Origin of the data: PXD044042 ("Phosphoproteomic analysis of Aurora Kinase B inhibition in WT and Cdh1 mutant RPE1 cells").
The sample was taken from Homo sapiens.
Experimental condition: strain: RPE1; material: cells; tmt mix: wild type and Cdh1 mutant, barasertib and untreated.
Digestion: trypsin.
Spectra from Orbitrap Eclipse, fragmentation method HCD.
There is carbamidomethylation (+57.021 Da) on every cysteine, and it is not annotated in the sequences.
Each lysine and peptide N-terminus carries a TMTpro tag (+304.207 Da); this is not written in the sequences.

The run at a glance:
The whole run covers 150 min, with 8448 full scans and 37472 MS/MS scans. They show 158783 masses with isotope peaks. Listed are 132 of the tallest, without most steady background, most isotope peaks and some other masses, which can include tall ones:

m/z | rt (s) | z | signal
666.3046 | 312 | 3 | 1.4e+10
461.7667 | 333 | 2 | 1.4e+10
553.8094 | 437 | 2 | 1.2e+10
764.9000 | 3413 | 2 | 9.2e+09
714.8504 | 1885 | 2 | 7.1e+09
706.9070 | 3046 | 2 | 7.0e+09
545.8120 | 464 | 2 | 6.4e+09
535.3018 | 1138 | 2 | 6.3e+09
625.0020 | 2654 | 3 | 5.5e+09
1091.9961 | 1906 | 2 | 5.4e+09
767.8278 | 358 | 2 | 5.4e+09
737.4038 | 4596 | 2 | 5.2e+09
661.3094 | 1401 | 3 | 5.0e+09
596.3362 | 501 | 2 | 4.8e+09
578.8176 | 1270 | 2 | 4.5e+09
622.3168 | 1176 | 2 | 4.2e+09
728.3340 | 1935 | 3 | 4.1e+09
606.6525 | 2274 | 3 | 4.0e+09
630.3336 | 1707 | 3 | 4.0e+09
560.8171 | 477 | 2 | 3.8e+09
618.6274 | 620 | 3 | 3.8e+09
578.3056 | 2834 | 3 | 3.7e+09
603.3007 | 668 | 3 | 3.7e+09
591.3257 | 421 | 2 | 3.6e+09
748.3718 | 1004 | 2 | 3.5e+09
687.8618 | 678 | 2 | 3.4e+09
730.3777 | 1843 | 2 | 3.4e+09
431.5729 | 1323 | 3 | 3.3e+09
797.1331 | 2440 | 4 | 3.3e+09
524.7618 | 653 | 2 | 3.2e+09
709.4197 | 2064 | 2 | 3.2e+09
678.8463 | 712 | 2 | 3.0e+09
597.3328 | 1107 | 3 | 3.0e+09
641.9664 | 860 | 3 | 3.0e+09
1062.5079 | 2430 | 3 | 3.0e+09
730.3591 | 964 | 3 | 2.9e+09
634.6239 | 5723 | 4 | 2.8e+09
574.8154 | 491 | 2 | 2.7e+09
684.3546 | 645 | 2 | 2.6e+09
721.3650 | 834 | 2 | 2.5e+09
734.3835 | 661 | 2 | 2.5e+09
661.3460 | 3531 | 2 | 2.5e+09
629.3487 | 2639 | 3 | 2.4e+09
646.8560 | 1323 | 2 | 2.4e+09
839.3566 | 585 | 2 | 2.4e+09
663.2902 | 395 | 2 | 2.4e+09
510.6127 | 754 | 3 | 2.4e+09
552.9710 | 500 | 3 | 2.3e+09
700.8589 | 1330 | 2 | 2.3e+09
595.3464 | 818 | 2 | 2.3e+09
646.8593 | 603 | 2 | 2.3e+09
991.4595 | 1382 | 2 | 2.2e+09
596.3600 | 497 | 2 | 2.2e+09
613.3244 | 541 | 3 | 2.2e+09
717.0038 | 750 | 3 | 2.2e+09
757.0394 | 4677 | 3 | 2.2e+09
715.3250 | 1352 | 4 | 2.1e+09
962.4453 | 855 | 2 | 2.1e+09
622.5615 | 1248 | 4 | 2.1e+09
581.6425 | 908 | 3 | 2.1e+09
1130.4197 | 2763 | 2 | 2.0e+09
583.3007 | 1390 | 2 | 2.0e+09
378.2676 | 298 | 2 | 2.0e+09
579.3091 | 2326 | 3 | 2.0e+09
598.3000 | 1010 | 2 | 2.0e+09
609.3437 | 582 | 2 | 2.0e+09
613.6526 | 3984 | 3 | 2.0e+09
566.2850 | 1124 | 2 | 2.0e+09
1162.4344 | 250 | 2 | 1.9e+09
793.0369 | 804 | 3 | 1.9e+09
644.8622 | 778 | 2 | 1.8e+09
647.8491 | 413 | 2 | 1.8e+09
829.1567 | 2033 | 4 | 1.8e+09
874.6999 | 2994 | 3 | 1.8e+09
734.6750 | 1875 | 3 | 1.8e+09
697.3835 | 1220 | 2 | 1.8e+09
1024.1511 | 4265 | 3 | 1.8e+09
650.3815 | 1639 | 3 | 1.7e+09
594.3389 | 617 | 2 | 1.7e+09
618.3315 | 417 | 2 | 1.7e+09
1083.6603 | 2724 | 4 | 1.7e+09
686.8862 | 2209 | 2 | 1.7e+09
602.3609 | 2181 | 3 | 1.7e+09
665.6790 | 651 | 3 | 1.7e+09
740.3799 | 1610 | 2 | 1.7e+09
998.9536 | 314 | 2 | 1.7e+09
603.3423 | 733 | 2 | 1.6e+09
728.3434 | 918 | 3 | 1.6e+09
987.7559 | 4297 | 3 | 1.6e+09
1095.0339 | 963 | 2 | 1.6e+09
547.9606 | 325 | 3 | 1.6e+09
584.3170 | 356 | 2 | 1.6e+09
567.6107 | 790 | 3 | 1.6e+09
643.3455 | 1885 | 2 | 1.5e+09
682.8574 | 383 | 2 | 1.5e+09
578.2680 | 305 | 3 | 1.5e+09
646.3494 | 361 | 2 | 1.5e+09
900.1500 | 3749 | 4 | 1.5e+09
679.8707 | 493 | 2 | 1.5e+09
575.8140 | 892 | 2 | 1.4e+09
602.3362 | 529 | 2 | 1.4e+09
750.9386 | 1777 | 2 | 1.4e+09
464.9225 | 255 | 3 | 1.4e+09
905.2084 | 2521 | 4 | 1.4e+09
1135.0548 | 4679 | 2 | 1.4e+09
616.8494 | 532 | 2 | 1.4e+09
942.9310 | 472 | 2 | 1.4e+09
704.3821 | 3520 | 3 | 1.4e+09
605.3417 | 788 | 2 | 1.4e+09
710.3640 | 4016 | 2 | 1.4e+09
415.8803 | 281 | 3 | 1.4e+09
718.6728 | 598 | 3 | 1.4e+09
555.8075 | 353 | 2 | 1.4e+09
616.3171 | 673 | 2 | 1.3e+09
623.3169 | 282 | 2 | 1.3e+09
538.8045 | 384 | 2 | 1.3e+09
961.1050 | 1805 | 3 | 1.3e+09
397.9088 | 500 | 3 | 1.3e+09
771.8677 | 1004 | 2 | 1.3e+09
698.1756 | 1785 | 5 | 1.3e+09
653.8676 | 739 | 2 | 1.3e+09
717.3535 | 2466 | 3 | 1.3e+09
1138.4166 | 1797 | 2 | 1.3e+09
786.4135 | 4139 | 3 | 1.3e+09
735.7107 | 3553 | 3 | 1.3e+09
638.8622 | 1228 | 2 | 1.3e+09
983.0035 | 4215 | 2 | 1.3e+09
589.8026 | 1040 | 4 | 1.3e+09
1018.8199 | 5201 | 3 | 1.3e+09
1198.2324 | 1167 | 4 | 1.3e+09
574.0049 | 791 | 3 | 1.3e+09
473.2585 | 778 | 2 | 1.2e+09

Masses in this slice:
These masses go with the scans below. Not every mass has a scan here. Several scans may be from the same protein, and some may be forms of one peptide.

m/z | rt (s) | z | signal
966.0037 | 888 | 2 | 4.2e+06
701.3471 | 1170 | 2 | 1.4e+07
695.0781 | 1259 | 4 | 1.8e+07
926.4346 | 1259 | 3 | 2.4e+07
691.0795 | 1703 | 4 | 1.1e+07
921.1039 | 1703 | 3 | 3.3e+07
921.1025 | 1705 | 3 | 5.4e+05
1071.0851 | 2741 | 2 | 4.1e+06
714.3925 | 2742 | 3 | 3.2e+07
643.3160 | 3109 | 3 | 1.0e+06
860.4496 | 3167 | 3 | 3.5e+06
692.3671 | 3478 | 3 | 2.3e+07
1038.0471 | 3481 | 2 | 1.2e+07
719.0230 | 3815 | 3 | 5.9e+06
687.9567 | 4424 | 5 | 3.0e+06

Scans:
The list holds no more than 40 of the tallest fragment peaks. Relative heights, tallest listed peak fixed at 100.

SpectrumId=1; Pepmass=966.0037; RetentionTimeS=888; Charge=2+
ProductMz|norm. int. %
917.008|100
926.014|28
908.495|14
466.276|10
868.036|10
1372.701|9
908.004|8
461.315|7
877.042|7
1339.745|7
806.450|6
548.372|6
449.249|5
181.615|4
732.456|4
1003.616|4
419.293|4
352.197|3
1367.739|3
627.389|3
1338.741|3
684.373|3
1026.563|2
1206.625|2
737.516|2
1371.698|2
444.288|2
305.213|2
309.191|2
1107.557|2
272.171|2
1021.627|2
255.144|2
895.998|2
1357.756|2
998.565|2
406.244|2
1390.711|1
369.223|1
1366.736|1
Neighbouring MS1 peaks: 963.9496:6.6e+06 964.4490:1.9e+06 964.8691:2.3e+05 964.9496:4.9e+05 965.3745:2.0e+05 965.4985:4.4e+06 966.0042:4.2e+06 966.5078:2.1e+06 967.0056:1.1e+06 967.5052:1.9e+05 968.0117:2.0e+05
Likeliest peptide: RPS[Phospho]VNGEPGSVPPPR as its M+1 isotope
Probability: 90%
Assigned peaks: 272.17 (y2), 369.22 (y3), 466.28 (y4), 806.45 (y8), 461.32 (b1), 255.14 (y2-NH3), 352.20 (y3-NH3), 449.25 (y4-NH3), 1371.70 (y14-H3PO4), 627.39 (b3-H3PO4), 1026.56 (b7-H3PO4), 1366.74 (b11-H3PO4), 305.21 (intact tag), 1367.74 (b11-H3PO4 iso1), 1372.70 (y14-H3PO4 iso1)

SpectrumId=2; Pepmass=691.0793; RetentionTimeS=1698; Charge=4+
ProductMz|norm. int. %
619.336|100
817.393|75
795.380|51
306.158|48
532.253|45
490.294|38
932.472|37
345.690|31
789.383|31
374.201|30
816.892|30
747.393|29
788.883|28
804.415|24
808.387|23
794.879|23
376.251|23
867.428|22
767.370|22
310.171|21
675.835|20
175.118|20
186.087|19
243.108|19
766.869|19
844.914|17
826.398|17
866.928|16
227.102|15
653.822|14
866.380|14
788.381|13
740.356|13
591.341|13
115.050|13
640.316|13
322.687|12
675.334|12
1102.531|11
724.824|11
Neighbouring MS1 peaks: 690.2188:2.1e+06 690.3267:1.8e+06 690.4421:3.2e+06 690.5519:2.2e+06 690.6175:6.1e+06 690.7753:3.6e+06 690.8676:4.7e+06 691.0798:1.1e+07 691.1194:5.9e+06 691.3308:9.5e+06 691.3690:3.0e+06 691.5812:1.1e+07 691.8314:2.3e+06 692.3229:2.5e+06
Likeliest peptide: ANEAGGQVGPEAPRPPETS[Phospho]PEMR
Probability: 90%
Other possibilities: ANEAGGQVGPEAPRPPET[Phospho]SPEMR 10%
The doubt is over which residue is modified.
Assigned peaks, taking the likeliest candidate: 175.12 (y1), 306.16 (y2), 532.25 (y4), 376.25 (b1), 490.29 (b2), 619.34 (b3), 747.39 (b5), 804.42 (b6), 932.47 (b7), 675.33 (y12-H3PO4^2), 788.38 (y14-H3PO4^2), 816.89 (y15-H3PO4^2), 591.34 (a3), 115.05 (internal-GG), 186.09 (internal-GQ), 227.10 (internal-PE), 243.11 (internal-GGQ)

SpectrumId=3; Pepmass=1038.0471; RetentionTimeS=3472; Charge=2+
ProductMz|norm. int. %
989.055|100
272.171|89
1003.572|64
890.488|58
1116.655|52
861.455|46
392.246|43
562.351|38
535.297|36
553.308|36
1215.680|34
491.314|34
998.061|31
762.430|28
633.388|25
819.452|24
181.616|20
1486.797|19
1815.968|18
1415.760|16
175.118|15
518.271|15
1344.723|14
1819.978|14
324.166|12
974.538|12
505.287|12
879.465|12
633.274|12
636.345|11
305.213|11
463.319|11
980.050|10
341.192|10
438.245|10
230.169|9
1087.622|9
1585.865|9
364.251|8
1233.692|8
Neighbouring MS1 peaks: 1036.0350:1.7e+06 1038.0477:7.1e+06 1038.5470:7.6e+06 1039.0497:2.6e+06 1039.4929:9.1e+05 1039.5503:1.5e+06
Likeliest peptide: SVAAEGALLPQTPPS[Phospho]PR
Probability: 98%
Assigned peaks: 175.12 (y1), 272.17 (y2), 633.27 (y5), 392.25 (b1), 491.31 (b2), 562.35 (b3), 633.39 (b4), 762.43 (b5), 819.45 (b6), 890.49 (b7), 1003.57 (b8), 1116.66 (b9), 341.19 (y3-H3PO4), 438.25 (y4-H3PO4), 535.30 (y5-H3PO4), 636.35 (y6-H3PO4), 861.46 (y8-H3PO4), 974.54 (y9-H3PO4), 1087.62 (y10-H3PO4), 1215.68 (y12-H3PO4), 1344.72 (y13-H3PO4), 1415.76 (y14-H3PO4), 1486.80 (y15-H3PO4), 1585.87 (y16-H3PO4), 364.25 (a1), 463.32 (a2), 989.06 (parent-H3PO4^2), 305.21 (intact tag)

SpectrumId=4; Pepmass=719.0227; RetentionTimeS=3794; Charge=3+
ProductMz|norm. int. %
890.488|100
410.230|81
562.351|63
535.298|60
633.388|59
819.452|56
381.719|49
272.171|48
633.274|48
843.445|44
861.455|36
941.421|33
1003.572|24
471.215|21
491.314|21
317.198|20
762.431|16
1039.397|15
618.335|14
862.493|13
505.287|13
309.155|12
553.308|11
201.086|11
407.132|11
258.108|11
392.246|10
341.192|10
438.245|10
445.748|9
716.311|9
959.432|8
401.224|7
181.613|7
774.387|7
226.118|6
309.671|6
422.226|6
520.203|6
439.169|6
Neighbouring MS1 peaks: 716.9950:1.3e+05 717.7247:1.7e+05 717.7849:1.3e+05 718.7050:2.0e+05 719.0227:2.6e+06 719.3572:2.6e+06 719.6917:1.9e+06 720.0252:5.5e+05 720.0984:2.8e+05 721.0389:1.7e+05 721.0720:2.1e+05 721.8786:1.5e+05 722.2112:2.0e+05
Relative to scan 3, the neutral mass is about 79.97 Da heavier. The peaks in common include that scan's b3, b4, b5, b6, b7, b8, y2 and y5.
Likeliest peptide: SVAAEGALLPQT[Phospho]PPS[Phospho]PR
Probability: 99%
Assigned peaks: 272.17 (y2), 439.17 (y3), 633.27 (y5), 1039.40 (y8), 520.20 (y8^2), 392.25 (b1), 491.31 (b2), 562.35 (b3), 633.39 (b4), 762.43 (b5), 819.45 (b6), 890.49 (b7), 1003.57 (b8), 341.19 (y3-H3PO4), 438.25 (y4-H3PO4), 535.30 (y5-H3PO4), 716.31 (y6-H3PO4), 941.42 (y8-H3PO4), 471.22 (y8-H3PO4^2), 862.49 (a7), 201.09 (internal-AE), 226.12 (internal-PQ), 258.11 (internal-AEG), 407.13 (internal-PQT[Phospho])

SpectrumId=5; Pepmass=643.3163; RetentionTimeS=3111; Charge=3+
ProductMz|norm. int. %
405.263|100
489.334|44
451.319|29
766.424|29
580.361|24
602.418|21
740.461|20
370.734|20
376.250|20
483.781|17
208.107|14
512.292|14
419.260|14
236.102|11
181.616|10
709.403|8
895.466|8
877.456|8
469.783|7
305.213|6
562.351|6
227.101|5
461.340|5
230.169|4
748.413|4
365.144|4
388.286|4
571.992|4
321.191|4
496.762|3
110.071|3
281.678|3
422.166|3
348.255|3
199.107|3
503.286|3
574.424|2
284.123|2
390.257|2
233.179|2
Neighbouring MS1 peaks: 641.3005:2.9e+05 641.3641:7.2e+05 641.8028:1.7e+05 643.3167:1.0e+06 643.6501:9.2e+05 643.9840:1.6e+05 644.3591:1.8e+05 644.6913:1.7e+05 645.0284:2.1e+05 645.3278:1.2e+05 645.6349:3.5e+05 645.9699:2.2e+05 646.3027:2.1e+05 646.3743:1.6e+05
Likeliest peptide: ALLS[Phospho]S[Phospho]PEGEEK
Probability: 99%
Assigned peaks: 451.32 (y1), 580.36 (y2), 709.40 (y3), 766.42 (y4), 895.47 (y5), 496.76 (y6^2), 376.25 (b1), 489.33 (b2), 602.42 (b3), 562.35 (y2-H2O), 281.68 (y2-H2O^2), 748.41 (y4-H2O), 877.46 (y5-H2O), 348.26 (a1), 461.34 (a2), 574.42 (a3), 199.11 (internal-PE-CO), 227.10 (internal-PE), 284.12 (internal-PEG), 305.21 (intact tag)

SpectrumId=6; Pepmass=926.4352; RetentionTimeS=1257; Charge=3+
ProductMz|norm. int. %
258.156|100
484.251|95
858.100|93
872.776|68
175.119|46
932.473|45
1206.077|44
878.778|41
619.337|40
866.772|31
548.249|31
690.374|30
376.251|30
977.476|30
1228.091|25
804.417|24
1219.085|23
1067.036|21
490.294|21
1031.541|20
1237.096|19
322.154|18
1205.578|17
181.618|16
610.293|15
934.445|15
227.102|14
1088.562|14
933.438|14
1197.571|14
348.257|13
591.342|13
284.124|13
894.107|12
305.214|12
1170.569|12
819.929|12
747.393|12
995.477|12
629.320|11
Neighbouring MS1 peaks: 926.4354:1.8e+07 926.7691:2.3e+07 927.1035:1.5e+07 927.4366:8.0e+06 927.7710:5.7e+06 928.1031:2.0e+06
Against scan 2, the neutral mass is about 16.00 Da heavier. Shared peaks include that scan's b1, b2, b3, b5, b6, b7 and y1. Shifted by that mass: that scan's y2 to 322.15, y4 to 548.25.
Likeliest peptide: ANEAGGQVGPEAPRPPETS[Phospho]PEM[Oxidation]R
Probability: 85%
Other possibilities: ANEAGGQVGPEAPRPPET[Phospho]SPEM[Oxidation]R 15%
The doubt is over which residue is modified.
Assigned peaks, taking the likeliest candidate: 175.12 (y1), 322.15 (y2), 548.25 (y4), 376.25 (b1), 490.29 (b2), 619.34 (b3), 690.37 (b4), 747.39 (b5), 804.42 (b6), 932.47 (b7), 1031.54 (b8), 1088.56 (b9), 819.93 (b14^2), 258.16 (y2-CH4SO), 484.25 (y4-CH4SO), 1197.57 (y10-H3PO4), 995.48 (y19-H3PO4^2), 348.26 (a1), 591.34 (a3), 284.12 (internal-GPE), 305.21 (intact tag)

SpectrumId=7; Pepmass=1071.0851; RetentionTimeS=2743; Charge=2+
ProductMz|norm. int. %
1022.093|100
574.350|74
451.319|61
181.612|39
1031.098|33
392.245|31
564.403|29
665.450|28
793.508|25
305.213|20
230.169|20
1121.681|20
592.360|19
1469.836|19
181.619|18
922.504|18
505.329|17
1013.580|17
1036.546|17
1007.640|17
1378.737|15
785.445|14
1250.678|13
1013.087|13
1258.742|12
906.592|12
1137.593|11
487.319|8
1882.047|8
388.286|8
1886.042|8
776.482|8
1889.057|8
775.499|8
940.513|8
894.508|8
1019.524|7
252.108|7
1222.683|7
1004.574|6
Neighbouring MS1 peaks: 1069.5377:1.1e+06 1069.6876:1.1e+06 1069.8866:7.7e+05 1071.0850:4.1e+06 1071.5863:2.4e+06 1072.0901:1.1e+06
Likeliest peptide: SLS[Phospho]PNHNTLQTLK
Probability: 99%
Assigned peaks: 451.32 (y1), 564.40 (y2), 665.45 (y3), 793.51 (y4), 906.59 (y5), 1007.64 (y6), 1121.68 (y7), 1258.74 (y8), 1469.84 (y10), 392.25 (b1), 505.33 (b2), 775.50 (y4-H2O), 776.48 (y4-NH3), 487.32 (b2-H2O), 574.35 (b3-H3PO4), 785.45 (b5-H3PO4), 922.50 (b6-H3PO4), 1036.55 (b7-H3PO4), 1137.59 (b8-H3PO4), 1250.68 (b9-H3PO4), 1378.74 (b10-H3PO4), 1022.09 (parent-H3PO4^2), 252.11 (internal-NH), 305.21 (intact tag)

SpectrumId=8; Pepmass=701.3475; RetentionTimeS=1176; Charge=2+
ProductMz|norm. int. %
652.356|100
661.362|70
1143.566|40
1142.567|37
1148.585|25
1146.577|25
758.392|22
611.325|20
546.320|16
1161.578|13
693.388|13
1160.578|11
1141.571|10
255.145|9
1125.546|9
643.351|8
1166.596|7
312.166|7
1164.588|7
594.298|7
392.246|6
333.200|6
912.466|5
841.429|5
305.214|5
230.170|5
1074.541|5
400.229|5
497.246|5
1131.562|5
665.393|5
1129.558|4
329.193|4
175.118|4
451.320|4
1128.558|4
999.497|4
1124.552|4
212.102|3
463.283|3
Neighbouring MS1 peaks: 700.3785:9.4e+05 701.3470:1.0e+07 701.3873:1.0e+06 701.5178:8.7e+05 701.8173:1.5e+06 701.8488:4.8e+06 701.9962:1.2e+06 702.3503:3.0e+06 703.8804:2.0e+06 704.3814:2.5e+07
Likeliest peptide: SAT[Phospho]FPNAGPR
Probability: 99%
Assigned peaks: 175.12 (y1), 329.19 (y3), 400.23 (y4), 611.33 (y6), 758.39 (y7), 392.25 (b1), 463.28 (b2), 255.15 (y2-NH3), 312.17 (y3-NH3), 497.25 (y5-NH3), 594.30 (y6-NH3), 841.43 (y8-H3PO4), 912.47 (y9-H3PO4), 546.32 (b3-H3PO4), 693.39 (b4-H3PO4), 652.36 (parent-H3PO4^2), 212.10 (internal-PN), 305.21 (intact tag)

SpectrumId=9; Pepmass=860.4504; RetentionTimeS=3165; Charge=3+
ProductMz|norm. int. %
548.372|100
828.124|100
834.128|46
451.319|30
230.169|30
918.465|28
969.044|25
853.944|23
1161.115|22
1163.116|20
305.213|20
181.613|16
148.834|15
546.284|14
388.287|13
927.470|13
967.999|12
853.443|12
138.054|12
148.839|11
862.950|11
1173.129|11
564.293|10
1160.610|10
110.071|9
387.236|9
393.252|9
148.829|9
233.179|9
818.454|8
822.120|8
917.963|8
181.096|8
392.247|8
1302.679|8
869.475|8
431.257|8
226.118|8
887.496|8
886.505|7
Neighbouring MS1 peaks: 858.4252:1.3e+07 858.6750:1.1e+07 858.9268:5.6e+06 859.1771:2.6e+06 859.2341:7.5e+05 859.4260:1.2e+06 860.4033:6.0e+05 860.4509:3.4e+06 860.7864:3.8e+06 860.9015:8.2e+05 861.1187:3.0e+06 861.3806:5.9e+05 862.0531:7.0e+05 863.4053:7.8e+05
Likeliest peptide: GS[Phospho]DALRPPVPQGEDEVPK
Probability: 90%
Assigned peaks: 451.32 (y1), 548.37 (y2), 1302.68 (y9), 431.26 (b2-H3PO4), 546.28 (b3-H3PO4), 886.51 (b6-H3PO4), 853.44 (b14-H3PO4^2), 917.96 (b15-H3PO4^2), 305.21 (intact tag), 853.94 (b14-H3PO4^2 iso1)

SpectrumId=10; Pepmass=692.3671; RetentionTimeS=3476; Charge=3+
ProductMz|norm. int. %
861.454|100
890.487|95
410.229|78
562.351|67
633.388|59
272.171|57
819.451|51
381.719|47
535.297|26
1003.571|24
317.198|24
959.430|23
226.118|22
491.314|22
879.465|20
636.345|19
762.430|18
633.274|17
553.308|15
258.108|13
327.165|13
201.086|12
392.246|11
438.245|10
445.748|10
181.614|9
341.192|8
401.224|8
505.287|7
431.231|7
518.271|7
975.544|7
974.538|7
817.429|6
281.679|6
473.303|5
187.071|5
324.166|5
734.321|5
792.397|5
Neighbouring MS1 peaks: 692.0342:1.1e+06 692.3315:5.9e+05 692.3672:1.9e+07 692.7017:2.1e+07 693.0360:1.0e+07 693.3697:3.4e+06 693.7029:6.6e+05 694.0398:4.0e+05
The same neutral mass as scan 3, at another charge and at about the same time. Shared peaks include scan 3's b3, b4, b5, b6, b7, b8, y2 and y5.
Likeliest peptide: SVAAEGALLPQTPPS[Phospho]PR
Probability: 99%
Assigned peaks: 272.17 (y2), 633.27 (y5), 734.32 (y6), 959.43 (y8), 392.25 (b1), 491.31 (b2), 562.35 (b3), 633.39 (b4), 762.43 (b5), 819.45 (b6), 890.49 (b7), 1003.57 (b8), 341.19 (y3-H3PO4), 438.25 (y4-H3PO4), 535.30 (y5-H3PO4), 636.35 (y6-H3PO4), 861.45 (y8-H3PO4), 431.23 (y8-H3PO4^2), 974.54 (y9-H3PO4), 473.30 (b2-H2O), 187.07 (internal-EG), 201.09 (internal-AE), 226.12 (internal-PQ), 258.11 (internal-AEG), 327.17 (internal-PQT), 975.54 (y9-H3PO4 iso1)

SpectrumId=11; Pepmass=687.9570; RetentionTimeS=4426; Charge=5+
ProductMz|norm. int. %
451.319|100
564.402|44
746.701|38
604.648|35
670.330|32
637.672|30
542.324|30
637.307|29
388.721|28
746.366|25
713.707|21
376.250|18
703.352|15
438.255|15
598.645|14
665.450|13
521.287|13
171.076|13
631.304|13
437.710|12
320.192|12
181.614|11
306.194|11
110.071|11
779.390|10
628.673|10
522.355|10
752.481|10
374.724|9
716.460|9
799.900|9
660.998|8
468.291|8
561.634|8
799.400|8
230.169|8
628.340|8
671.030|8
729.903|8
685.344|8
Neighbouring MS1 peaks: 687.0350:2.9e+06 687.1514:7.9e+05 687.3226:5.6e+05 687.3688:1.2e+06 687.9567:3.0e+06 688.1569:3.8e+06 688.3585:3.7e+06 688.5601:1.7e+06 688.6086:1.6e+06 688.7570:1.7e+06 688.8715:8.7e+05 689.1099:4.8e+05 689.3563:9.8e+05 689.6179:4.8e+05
Likeliest peptide: APS[Phospho]PHVVQENLHSEVVEVCTSSTLK
Probability: 99%
Assigned peaks: 451.32 (y1), 564.40 (y2), 665.45 (y3), 752.48 (y4), 376.25 (b1), 437.71 (b5^2), 637.31 (b14^3), 670.33 (b15^3), 703.35 (b16^3), 746.37 (b17^3), 779.39 (b18^3), 542.32 (b3-H3PO4), 388.72 (b5-H3PO4^2), 438.26 (b6-H3PO4^2), 729.90 (b11-H3PO4^2), 110.07 (immonium H), 746.70 (b17^3 iso1)

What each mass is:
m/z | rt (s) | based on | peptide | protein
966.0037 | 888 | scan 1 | RPS[Phospho]VNGEPGSVPPPR as its M+1 isotope | EHBP1L1
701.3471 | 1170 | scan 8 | SAT[Phospho]FPNAGPR | RALGPS2
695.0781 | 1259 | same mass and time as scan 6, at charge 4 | ANEAGGQVGPEAPRPPETS[Phospho]PEM[Oxidation]R (site uncertain) | EHBP1L1
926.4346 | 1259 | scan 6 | ANEAGGQVGPEAPRPPETS[Phospho]PEM[Oxidation]R (site uncertain) | EHBP1L1
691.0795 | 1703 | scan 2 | ANEAGGQVGPEAPRPPETS[Phospho]PEMR (site uncertain) | EHBP1L1
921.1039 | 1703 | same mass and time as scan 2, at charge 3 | ANEAGGQVGPEAPRPPETS[Phospho]PEMR (site uncertain) | EHBP1L1
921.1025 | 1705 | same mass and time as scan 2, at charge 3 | ANEAGGQVGPEAPRPPETS[Phospho]PEMR (site uncertain) | EHBP1L1
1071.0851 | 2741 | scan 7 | SLS[Phospho]PNHNTLQTLK | MYCBP2
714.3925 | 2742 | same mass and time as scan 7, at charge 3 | SLS[Phospho]PNHNTLQTLK | MYCBP2
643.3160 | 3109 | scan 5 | ALLS[Phospho]S[Phospho]PEGEEK | MYCBP2
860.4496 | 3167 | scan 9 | GS[Phospho]DALRPPVPQGEDEVPK | EHBP1L1
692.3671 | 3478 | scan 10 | SVAAEGALLPQTPPS[Phospho]PR | RALGPS2
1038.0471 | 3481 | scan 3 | SVAAEGALLPQTPPS[Phospho]PR | RALGPS2
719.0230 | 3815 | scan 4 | SVAAEGALLPQT[Phospho]PPS[Phospho]PR | RALGPS2
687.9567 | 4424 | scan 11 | APS[Phospho]PHVVQENLHSEVVEVCTSSTLK | MYCBP2

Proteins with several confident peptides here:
- Scans 1, 2, 6 and 9: 3 peptides of EH domain-binding protein 1-like protein 1 (EHBP1L1, Q8N3D4). These scans cover residues 267-289, 309-326 and 1255-1269 of its 1523 residues.
- Scans 3, 4, 8 and 10: 2 peptides of Ras-specific guanine nucleotide-releasing factor RalGPS2 (RALGPS2, Q86X27). These scans cover residues 315-331 and 359-368 of its 583 residues.
- Scans 5, 7 and 11: 3 peptides of E3 ubiquitin-protein ligase MYCBP2 (MYCBP2, O75592). These scans cover residues 2787-2799, 2918-2942 and 3928-3938 of its 4678 residues.